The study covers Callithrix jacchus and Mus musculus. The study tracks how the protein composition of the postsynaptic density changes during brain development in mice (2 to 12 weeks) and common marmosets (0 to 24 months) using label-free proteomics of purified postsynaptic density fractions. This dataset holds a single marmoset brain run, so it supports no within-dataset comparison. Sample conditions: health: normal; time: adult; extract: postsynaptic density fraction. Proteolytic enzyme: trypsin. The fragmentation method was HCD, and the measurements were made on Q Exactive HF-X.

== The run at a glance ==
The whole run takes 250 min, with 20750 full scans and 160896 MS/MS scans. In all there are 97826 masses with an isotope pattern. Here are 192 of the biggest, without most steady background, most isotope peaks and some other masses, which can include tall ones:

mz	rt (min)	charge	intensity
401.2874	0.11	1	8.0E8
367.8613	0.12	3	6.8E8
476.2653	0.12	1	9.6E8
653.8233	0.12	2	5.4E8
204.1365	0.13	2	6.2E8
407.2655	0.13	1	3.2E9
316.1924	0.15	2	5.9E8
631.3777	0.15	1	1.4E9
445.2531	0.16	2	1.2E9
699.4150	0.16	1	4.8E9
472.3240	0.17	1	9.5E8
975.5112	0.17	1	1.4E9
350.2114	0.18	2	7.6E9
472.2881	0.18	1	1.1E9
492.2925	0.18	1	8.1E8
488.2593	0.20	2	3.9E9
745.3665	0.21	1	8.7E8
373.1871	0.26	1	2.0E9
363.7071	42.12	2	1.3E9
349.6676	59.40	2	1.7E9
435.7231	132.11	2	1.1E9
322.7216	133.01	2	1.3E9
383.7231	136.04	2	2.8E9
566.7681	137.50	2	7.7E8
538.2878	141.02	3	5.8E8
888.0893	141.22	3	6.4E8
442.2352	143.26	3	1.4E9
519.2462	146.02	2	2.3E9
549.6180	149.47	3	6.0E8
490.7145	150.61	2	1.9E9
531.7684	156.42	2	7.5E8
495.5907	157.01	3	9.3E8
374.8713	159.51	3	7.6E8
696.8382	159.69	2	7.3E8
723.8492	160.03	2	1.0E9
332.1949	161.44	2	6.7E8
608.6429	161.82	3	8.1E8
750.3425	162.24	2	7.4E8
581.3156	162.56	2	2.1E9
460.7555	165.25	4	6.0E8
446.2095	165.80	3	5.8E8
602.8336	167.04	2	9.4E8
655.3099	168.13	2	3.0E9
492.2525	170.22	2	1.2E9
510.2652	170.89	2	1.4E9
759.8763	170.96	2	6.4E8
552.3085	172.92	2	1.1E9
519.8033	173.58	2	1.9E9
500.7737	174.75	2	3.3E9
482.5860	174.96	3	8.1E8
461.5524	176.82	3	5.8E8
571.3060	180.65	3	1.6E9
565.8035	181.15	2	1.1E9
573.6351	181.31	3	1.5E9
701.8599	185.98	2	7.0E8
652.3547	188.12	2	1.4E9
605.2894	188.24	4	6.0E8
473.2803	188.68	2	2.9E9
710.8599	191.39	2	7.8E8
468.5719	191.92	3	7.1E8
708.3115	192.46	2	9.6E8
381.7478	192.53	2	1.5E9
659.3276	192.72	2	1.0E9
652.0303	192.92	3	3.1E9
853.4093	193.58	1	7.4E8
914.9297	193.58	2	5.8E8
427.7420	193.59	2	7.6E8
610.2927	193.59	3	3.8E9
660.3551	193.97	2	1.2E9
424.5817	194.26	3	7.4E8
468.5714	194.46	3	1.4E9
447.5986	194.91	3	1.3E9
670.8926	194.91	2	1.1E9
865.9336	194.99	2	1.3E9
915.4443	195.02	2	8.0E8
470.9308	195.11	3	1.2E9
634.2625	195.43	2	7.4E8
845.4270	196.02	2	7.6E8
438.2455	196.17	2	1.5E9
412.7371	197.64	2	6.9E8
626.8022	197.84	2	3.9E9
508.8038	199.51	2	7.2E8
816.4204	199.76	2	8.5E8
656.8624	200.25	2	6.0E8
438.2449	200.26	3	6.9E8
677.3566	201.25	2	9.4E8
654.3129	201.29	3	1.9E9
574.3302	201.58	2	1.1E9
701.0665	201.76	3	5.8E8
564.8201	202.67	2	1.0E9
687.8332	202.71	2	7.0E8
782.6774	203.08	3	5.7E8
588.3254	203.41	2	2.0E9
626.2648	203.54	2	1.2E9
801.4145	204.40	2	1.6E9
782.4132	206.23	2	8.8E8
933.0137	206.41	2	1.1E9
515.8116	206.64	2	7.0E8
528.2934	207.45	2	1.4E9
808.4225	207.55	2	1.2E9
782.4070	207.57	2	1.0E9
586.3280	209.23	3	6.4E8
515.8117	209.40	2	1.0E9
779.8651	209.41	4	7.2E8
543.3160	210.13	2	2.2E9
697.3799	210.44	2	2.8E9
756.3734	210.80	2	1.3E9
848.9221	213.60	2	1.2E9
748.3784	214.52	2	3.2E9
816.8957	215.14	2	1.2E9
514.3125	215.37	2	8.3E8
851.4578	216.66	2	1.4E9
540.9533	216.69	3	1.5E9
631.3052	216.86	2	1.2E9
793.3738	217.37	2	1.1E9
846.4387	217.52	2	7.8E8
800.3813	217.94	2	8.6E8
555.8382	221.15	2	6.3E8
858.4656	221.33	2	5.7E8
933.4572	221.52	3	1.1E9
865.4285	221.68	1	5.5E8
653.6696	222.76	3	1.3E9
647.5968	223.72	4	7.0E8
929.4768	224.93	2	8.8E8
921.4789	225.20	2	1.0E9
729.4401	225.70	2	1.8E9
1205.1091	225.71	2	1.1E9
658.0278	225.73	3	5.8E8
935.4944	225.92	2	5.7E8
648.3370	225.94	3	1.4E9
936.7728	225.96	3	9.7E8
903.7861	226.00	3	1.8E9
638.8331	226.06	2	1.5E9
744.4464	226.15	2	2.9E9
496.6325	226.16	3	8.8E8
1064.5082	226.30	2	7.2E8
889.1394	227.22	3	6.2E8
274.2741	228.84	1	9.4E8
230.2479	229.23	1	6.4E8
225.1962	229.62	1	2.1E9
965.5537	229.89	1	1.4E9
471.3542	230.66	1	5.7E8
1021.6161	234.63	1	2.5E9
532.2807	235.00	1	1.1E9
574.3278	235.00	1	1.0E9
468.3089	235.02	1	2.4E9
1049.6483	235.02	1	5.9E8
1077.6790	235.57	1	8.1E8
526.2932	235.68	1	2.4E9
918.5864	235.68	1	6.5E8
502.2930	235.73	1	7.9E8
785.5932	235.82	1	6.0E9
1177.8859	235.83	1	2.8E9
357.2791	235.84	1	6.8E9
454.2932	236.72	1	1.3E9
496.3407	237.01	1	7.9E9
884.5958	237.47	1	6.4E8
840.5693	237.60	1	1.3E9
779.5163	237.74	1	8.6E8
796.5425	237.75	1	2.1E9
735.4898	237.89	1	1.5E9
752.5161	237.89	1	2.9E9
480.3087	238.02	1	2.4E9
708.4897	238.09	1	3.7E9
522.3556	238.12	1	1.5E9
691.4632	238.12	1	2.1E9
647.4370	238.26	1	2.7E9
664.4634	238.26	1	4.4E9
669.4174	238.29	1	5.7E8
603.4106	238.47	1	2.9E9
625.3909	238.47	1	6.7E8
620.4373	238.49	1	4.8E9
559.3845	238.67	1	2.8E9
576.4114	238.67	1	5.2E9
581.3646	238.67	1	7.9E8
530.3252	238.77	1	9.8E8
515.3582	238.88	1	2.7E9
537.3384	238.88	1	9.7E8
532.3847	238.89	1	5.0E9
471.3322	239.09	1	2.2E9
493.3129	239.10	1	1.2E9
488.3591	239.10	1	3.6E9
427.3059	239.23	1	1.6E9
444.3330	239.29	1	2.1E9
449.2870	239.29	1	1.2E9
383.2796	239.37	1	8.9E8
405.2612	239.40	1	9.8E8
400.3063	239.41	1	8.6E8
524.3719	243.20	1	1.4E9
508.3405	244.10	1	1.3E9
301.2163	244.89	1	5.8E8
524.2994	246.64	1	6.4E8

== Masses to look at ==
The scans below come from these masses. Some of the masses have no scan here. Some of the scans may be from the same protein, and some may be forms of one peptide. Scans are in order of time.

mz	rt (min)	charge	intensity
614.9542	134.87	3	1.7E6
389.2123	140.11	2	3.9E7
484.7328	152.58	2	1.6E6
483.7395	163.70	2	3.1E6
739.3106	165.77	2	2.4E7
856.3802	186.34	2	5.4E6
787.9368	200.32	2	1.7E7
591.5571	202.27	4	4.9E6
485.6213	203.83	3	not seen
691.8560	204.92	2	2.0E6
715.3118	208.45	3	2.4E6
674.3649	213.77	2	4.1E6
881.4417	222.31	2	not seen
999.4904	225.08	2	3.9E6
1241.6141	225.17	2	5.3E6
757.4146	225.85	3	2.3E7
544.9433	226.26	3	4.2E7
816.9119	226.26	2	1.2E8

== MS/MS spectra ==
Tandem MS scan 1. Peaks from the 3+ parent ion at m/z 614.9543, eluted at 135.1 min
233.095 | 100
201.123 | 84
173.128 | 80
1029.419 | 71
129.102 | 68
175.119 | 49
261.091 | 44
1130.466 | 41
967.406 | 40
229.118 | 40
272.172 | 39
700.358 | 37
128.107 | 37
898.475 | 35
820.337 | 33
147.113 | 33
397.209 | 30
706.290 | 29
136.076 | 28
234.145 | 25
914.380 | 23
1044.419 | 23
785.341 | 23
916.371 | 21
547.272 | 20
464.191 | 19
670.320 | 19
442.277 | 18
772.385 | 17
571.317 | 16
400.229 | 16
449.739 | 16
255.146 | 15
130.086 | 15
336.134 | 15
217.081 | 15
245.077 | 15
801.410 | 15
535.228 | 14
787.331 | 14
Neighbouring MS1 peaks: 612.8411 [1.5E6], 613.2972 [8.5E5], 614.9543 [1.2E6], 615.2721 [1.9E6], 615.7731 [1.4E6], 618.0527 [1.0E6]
Peaks accounted for:
y(1): 175.119
y(2)-NH3: 255.146
y(2): 272.172
y(4): 442.277
y(5): 571.317
y(6): 700.358
b(9): 787.331
b(10): 916.371
b(12): 1044.419
Best match: KAN[+0.9840]GGEGGDEAGVEEAVPR, 0.80
From: Cdc42 effector protein 4 (CDC42EP4, U3FV28), if the peptide is right

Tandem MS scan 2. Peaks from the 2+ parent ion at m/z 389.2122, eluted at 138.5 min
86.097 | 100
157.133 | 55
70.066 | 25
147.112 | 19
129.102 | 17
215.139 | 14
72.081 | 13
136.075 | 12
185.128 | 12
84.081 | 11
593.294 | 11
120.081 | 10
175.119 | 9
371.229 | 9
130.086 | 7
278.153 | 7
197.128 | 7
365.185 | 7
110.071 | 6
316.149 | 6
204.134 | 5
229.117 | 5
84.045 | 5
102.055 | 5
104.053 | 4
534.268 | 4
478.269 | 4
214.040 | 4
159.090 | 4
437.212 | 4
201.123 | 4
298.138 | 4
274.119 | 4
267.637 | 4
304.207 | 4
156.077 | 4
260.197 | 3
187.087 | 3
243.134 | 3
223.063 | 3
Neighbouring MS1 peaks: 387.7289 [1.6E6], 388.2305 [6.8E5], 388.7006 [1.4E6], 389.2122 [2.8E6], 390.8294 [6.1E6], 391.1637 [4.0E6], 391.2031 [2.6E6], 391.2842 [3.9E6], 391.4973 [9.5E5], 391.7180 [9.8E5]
Peaks accounted for:
immonium K-NH3: 84.081
immonium L/I: 86.097
immonium M: 104.053
y(1)-H2O: 129.102
y(1)-NH3: 130.086
y(1): 147.112
a(2): 157.133
b(2): 185.128
internal LS: 201.123
internal LD: 229.117
y(2): 278.153
internal DLS-H2O: 298.138
internal DLS: 316.149
y(3): 365.185
y(4): 478.269
y(5): 593.294
Best match: ALDLSMK, 0.99
From: Cytochrome b-c1 complex subunit 7 (LOC100411008, F7GQU9)

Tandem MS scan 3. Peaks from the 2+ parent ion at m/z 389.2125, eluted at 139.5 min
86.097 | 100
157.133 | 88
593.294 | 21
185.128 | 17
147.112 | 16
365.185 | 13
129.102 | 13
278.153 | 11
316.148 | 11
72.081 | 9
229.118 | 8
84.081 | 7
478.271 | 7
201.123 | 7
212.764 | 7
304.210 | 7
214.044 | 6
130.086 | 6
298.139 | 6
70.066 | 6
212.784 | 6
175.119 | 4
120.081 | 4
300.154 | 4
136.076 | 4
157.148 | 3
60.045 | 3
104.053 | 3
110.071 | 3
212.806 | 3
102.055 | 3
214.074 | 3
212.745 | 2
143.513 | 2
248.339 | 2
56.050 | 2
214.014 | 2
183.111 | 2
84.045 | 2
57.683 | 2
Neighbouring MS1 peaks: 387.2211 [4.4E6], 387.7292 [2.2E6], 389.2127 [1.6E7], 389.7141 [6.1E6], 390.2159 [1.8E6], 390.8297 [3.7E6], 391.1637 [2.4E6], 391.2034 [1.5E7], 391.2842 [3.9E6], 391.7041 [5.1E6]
The same precursor as scan 2. Shared peaks include that scan's b(2), y(1), y(2), y(3), y(4) and y(5).
Peaks accounted for:
immonium S: 60.045
immonium K-NH3: 84.081
immonium L/I: 86.097
immonium M: 104.053
y(1)-H2O: 129.102
y(1)-NH3: 130.086
y(1): 147.112
a(2): 157.133
internal LS-H2O: 183.111
b(2): 185.128
internal LS: 201.123
internal LD: 229.118
y(2): 278.153
internal DLS-H2O: 298.139
b(3): 300.154
internal DLS: 316.148
y(3): 365.185
y(4): 478.271
y(5): 593.294
Best match: ALDLSMK, 0.99
From: Cytochrome b-c1 complex subunit 7 (LOC100411008, F7GQU9)

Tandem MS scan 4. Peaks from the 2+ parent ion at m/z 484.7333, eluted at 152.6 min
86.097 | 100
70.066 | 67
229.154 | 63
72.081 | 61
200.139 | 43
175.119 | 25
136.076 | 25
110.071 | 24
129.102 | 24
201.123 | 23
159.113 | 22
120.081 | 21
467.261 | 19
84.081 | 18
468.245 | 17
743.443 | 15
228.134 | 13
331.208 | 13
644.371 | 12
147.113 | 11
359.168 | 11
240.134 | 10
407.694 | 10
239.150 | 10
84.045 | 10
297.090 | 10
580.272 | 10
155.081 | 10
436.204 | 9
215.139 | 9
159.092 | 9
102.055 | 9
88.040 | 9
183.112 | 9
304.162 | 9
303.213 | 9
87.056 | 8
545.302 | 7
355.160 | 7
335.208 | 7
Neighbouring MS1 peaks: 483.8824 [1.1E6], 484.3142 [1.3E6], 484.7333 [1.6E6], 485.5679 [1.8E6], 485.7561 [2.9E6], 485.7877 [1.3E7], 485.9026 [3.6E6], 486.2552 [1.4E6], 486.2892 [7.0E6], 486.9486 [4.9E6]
Peaks accounted for:
immonium P: 70.066
immonium E-H2O: 84.045
immonium E: 102.055
immonium H: 110.071
immonium F: 120.081
b(2): 155.081
y(1): 175.119
y(2): 304.162
y(5)^2: 359.168
y(6)^2: 407.694
y(7)^2: 436.204
y(4): 580.272
Best match: PGPHFEER, 0.90
From: Vacuolar protein sorting-associated protein 33A (Vps33a, Q9D2N9, Mus musculus)

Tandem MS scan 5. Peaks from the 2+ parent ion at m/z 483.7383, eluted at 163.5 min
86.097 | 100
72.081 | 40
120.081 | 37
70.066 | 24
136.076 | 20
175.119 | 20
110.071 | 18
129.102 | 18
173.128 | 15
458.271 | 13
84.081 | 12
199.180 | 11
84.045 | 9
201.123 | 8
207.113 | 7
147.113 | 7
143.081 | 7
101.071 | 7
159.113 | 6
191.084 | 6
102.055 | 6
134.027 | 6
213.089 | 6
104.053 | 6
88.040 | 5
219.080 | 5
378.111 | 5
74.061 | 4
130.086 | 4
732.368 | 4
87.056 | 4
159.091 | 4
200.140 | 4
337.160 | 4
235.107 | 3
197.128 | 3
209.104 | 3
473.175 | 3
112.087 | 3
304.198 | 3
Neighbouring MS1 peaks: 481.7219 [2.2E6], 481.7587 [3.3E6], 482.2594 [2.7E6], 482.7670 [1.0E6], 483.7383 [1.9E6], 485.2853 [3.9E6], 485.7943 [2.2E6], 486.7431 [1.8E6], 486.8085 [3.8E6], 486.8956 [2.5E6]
Peaks accounted for:
immonium P: 70.066
immonium V: 72.081
immonium L/I: 86.097
immonium R-NH3: 112.087
immonium F: 120.081
y(1): 175.119
internal PV: 197.128
a(2): 207.113
b(2): 235.107
b(3)-H2O: 378.111
y(4): 458.271
y(6): 732.368
Best match: FSC[+58.0055]LPVSR, 0.90
From: Bridge-like lipid transfer protein family member 1 (Bltp1, A2AAE1, Mus musculus)

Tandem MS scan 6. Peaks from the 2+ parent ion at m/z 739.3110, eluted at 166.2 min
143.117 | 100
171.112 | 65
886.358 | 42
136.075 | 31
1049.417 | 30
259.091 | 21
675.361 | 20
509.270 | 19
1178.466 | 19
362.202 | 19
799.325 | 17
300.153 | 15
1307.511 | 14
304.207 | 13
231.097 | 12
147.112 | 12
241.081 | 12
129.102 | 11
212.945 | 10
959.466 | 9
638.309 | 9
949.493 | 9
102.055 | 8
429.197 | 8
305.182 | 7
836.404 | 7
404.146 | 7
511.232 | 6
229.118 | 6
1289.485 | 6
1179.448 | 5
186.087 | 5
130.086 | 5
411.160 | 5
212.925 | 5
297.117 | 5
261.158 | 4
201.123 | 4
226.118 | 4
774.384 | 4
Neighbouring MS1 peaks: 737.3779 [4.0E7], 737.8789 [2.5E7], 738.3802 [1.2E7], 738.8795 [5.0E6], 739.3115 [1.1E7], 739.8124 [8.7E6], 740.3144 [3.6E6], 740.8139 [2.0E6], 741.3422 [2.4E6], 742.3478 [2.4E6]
Peaks accounted for: -
Best match: no reliable match

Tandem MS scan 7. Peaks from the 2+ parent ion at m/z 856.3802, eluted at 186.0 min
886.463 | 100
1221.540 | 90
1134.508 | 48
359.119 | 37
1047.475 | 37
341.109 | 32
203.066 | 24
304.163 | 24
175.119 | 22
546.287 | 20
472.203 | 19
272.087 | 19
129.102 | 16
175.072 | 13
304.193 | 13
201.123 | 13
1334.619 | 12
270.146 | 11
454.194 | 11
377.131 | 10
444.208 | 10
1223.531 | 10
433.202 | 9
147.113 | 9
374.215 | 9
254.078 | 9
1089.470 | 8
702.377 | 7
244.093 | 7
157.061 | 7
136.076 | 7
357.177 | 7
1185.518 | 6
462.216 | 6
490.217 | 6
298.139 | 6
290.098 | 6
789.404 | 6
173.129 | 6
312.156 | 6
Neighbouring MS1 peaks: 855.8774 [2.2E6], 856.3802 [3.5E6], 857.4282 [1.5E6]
Peaks accounted for:
internal SL-CO: 173.129
a(2): 175.072
y(1): 175.119
internal SL: 201.123
b(2): 203.066
b(3)-H2O: 272.087
b(3): 290.098
y(2): 304.163
b(4)-H2O: 359.119
b(4): 377.131
y(3): 433.202
a(5): 462.216
b(5)-H2O: 472.203
b(5): 490.217
y(4): 546.287
y(6): 702.377
y(7): 789.404
y(8): 886.463
y(9): 1047.475
y(10): 1134.508
y(11): 1221.540
y(12): 1334.619
Best match: DSSSLSSC[+58.0055]PSGVLEER selected as M+1, 0.99
From: Cdc42 effector protein 4 (CDC42EP4, U3FV28)

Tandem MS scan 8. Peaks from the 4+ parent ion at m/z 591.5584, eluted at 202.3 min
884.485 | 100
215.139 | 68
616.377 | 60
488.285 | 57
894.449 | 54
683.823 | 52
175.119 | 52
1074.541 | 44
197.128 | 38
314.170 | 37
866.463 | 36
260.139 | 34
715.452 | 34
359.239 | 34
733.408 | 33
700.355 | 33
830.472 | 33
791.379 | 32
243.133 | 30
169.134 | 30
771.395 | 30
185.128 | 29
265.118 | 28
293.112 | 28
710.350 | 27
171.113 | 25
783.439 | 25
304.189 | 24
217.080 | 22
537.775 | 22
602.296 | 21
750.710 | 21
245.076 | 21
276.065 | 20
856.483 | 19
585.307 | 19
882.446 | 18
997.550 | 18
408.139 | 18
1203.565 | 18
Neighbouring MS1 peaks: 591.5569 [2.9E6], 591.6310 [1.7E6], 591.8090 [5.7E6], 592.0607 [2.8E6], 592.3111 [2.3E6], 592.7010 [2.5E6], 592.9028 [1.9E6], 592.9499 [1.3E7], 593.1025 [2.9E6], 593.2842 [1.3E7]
Peaks accounted for:
b(2): 171.113
y(1): 175.119
internal AI: 185.128
internal TI-H2O: 197.128
internal TI: 215.139
internal DT: 217.080
internal ED: 245.076
internal YE-CO: 265.118
internal YE: 293.112
internal EAI: 314.170
y(3): 359.239
internal YED: 408.139
y(4): 488.285
y(9)^2: 537.775
y(10)^2: 602.296
y(5): 616.377
y(11)^2: 683.823
y(6): 715.452
y(19)^3: 750.710
b(7): 783.439
y(7): 830.472
a(8): 856.483
b(8)-H2O: 866.463
b(8): 884.485
y(9): 1074.541
Best match: LGLLRDDTIYEDEDVKEAIR, 0.99
From: Cytochrome b-c1 complex subunit 7 (LOC100411008, F7GQU9)

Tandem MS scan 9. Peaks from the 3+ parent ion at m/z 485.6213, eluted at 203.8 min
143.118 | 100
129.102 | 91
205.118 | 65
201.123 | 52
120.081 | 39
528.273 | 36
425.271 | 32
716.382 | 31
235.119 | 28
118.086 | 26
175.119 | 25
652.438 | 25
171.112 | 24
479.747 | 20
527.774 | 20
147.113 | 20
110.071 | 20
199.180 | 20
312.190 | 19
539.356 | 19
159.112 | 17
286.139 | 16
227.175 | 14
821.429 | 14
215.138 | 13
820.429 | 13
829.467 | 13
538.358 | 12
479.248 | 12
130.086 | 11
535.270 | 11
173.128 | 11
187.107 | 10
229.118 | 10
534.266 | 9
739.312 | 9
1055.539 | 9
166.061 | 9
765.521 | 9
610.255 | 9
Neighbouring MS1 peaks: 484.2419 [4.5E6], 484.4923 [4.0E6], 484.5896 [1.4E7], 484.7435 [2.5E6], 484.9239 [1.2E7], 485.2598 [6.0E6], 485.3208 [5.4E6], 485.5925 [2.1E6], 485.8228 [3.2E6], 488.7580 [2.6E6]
Peaks accounted for:
immonium H: 110.071
immonium F: 120.081
y(1): 175.119
y(6): 716.382
y(7): 829.467
Best match: LKDLGVLGSFIHR, 0.90
From: Vacuolar protein sorting-associated protein 33A (Vps33a, Q9D2N9, Mus musculus)

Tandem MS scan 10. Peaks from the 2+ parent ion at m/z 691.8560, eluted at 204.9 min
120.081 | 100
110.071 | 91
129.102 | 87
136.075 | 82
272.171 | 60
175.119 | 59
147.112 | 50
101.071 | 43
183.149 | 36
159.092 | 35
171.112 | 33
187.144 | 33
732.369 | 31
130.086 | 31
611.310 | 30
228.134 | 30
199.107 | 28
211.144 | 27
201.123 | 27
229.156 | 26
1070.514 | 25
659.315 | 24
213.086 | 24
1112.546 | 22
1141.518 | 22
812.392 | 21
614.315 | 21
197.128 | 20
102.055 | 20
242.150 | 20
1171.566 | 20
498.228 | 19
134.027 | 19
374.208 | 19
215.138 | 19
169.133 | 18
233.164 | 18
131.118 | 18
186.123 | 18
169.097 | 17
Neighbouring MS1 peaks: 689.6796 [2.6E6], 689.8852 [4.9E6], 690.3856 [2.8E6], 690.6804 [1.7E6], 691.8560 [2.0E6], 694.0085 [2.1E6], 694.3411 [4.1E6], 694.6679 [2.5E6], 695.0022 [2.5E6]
Peaks accounted for:
immonium Q: 101.071
immonium E: 102.055
immonium Y: 136.075
y(1): 175.119
a(2): 187.144
b(2)-H2O: 197.128
b(2): 215.138
y(6): 812.392
Best match: TLQEVLTMEYR, 0.90
From: 3-hydroxyisobutyryl-CoA hydrolase (HIBCH, A0A5F4W0I4)

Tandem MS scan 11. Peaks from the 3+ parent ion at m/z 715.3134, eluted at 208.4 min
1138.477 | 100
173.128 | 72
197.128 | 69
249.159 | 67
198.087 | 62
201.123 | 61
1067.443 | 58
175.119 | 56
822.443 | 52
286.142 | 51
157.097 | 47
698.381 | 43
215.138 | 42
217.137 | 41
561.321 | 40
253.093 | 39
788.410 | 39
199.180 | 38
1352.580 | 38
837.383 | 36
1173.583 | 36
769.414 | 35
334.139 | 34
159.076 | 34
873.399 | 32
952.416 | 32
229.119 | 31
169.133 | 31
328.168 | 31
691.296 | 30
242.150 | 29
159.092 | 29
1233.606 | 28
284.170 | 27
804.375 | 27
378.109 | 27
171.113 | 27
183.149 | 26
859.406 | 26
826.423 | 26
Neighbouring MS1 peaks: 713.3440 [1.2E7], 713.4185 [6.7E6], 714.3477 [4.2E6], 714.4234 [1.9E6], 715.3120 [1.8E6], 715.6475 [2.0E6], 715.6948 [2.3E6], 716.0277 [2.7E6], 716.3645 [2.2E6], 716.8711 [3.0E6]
Peaks accounted for:
b(2): 159.076
b(3)-H2O: 198.087
y(2): 284.170
internal ADF: 334.139
y(6): 837.383
y(7): 952.416
y(8): 1067.443
y(9): 1138.477
y(11): 1352.580
Best match: GTGATADFADVADDFENYHK, 0.90
From: Neuropilin and tolloid-like protein 1 (NETO1, A0A8I3WK73)

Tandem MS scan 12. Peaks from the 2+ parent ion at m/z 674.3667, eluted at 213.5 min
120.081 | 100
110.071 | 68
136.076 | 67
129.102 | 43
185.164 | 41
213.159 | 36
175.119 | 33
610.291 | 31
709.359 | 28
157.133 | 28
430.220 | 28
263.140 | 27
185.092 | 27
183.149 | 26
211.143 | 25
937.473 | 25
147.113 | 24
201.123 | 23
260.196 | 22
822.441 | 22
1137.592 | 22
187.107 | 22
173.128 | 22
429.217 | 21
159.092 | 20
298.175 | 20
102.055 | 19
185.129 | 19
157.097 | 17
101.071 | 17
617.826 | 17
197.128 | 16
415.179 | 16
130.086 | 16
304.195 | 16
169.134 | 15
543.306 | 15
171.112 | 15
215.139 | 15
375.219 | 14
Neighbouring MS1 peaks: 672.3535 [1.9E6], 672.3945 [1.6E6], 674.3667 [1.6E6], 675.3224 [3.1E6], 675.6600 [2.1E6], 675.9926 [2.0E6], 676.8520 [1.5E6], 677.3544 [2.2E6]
Peaks accounted for:
immonium F: 120.081
y(1): 175.119
a(2): 183.149
b(2): 211.143
b(3): 298.175
y(5): 610.291
y(11)^2: 617.826
y(6): 709.359
y(7): 822.441
y(8): 937.473
y(10): 1137.592
Best match: LPSLDLVFSSNR, 0.99
From: Bridge-like lipid transfer protein family member 1 (Bltp1, A2AAE1, Mus musculus)

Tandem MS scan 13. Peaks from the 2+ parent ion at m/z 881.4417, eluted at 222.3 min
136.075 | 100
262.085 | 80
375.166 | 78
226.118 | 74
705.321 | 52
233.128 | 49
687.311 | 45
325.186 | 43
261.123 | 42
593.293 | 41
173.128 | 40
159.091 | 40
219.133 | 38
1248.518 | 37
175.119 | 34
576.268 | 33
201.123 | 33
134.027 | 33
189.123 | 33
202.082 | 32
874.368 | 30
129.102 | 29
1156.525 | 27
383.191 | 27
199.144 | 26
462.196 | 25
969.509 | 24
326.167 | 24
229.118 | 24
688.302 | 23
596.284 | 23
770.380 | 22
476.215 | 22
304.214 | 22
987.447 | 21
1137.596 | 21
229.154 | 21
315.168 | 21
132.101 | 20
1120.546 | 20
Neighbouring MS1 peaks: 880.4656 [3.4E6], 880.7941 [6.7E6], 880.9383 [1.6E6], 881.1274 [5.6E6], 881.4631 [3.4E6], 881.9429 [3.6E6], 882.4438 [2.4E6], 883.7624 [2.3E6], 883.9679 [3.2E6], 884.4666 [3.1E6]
Peaks accounted for:
y(2): 189.123
b(2): 262.085
internal PLD: 326.167
b(3): 375.166
internal PLDG: 383.191
b(4): 476.215
b(7)-H2O: 687.311
b(7)-NH3: 688.302
b(7): 705.321
b(12): 1248.518
Best match: NM[+15.9949]ITGTAPLDGC[+58.0055]ILVVA, 0.90
From: Elongation factor Tu (TUFM, F7IMS0)

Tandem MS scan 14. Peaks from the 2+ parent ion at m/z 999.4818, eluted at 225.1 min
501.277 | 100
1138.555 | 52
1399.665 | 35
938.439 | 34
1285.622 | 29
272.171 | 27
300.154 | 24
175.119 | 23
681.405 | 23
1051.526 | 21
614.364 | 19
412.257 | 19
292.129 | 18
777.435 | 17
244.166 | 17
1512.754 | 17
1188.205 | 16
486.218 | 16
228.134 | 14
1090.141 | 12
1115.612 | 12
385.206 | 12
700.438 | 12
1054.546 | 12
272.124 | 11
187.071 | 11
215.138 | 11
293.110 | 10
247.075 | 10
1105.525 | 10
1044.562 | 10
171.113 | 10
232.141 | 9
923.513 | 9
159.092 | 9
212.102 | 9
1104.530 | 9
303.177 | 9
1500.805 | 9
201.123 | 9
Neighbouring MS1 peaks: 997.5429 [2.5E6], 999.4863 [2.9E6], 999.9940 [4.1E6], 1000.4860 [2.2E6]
Peaks accounted for:
internal LG: 171.113
y(1): 175.119
b(2): 187.071
internal SL: 201.123
internal LN: 228.134
y(2): 232.141
b(3): 300.154
y(3): 303.177
b(5): 486.218
y(5): 501.277
y(6): 614.364
y(8): 938.439
y(9): 1051.526
y(10): 1138.555
y(11): 1285.622
y(12): 1399.665
y(13): 1512.754
Best match: ADLGELNFSLC[+58.0055]YLPTAGR, 0.99
From: Synaptotagmin-3 (Syt3, O35681, Mus musculus)
Probably mixed in: AAELIANSLATAGDGLIELR (2+, m/z 999.55): b(3) 272.124, b(4) 385.206, y(6) 700.438, y(10) 1044.562, y(11) 1115.612, y(15) 1500.805

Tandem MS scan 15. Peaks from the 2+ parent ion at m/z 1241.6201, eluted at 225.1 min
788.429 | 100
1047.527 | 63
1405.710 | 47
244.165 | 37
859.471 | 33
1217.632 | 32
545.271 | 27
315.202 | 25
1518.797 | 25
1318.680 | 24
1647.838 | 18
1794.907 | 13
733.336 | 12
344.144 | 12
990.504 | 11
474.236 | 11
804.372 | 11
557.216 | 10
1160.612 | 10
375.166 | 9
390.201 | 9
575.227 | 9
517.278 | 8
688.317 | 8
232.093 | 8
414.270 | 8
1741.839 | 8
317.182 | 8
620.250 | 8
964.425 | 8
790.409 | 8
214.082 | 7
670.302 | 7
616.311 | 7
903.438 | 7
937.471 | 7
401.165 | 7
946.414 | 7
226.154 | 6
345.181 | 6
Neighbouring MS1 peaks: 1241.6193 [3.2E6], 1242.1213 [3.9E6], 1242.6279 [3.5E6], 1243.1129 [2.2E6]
Peaks accounted for:
y(8): 790.409
y(9): 937.471
y(20)-NH3^2: 1047.527
Best match: AADLDVGVNGQIEYVFGAATESVR selected as M+1, 0.30; AADLDVGVN[+0.9840]GQIEYVFGAATESVR, 0.25; C[+58.0055]LRNKVDLSFSSSQSLPASQTR, 0.10
From: Protocadherin 7 (PCDH7, U3BE18), if the peptide is right

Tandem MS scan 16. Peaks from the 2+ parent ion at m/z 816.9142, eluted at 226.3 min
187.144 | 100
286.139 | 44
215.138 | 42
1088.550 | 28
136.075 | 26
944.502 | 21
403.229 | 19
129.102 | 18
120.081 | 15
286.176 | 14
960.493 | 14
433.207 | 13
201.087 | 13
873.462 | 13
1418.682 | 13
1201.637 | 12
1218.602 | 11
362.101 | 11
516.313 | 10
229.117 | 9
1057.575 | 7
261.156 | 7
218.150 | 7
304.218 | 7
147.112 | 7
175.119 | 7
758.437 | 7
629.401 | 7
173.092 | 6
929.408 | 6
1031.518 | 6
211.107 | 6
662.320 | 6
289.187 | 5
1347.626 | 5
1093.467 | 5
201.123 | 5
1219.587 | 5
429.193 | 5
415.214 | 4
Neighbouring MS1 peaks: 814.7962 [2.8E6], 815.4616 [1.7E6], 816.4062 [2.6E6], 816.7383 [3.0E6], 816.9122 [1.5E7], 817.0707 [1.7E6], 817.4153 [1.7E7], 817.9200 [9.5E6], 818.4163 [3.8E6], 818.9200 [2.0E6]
Peaks accounted for:
y(1)-H2O: 129.102
y(1): 147.112
internal AE-CO: 173.092
a(2): 187.144
internal AE: 201.087
y(2)-NH3: 201.123
b(2): 215.138
y(2): 218.150
b(3): 286.176
y(3): 289.187
internal AEC[+58.0055]: 362.101
y(4): 403.229
b(4): 415.214
y(5): 516.313
y(6): 629.401
y(7): 758.437
y(8): 873.462
y(9): 944.502
y(11): 1218.602
y(13): 1418.682
Best match: TIAEC[+58.0055]LADELINAAK, 0.99
From: Small ribosomal subunit protein uS7 (RPS5, A0A8I3W8W3)

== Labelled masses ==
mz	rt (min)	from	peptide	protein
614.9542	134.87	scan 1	KAN[+0.9840]GGEGGDEAGVEEAVPR (uncertain)	CDC42EP4, if the peptide is right
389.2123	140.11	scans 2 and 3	ALDLSMK	Cytochrome b-c1 complex subunit 7 (F7GQU9)
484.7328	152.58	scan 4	PGPHFEER	Vps33a
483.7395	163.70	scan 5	FSC[+58.0055]LPVSR	Bltp1
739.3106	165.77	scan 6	unassigned	-
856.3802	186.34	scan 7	DSSSLSSC[+58.0055]PSGVLEER selected as M+1	CDC42EP4
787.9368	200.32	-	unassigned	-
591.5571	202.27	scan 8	LGLLRDDTIYEDEDVKEAIR	Cytochrome b-c1 complex subunit 7 (F7GQU9)
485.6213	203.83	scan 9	LKDLGVLGSFIHR	Vps33a
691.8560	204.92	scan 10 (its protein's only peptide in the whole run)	TLQEVLTMEYR	HIBCH (rests on one peptide)
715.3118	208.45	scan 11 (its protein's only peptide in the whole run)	GTGATADFADVADDFENYHK	NETO1 (rests on one peptide)
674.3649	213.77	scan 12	LPSLDLVFSSNR	Bltp1
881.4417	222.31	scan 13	NM[+15.9949]ITGTAPLDGC[+58.0055]ILVVA	TUFM
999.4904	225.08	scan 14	ADLGELNFSLC[+58.0055]YLPTAGR	Syt3
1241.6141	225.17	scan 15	AADLDVGVNGQIEYVFGAATESVR selected as M+1 (only a guess)	PCDH7, if the peptide is right
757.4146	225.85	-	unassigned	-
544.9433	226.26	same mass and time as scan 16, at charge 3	TIAEC[+58.0055]LADELINAAK	RPS5
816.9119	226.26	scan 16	TIAEC[+58.0055]LADELINAAK	RPS5

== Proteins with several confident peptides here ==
- Scans 2, 3 and 8: 2 peptides of Cytochrome b-c1 complex subunit 7 (LOC100411008, F7GQU9). These scans cover residues 30-49 and 66-72 of its 161 residues.
- Scans 4 and 9: 2 peptides of Vacuolar protein sorting-associated protein 33A (Vps33a, Q9D2N9, Mus musculus). These scans cover residues 125-137 and 521-528 of its 598 residues.
- Scans 5 and 12: 2 peptides of Bridge-like lipid transfer protein family member 1 (Bltp1, A2AAE1, Mus musculus). These scans cover residues 4056-4063 and 4070-4081 of its 5005 residues.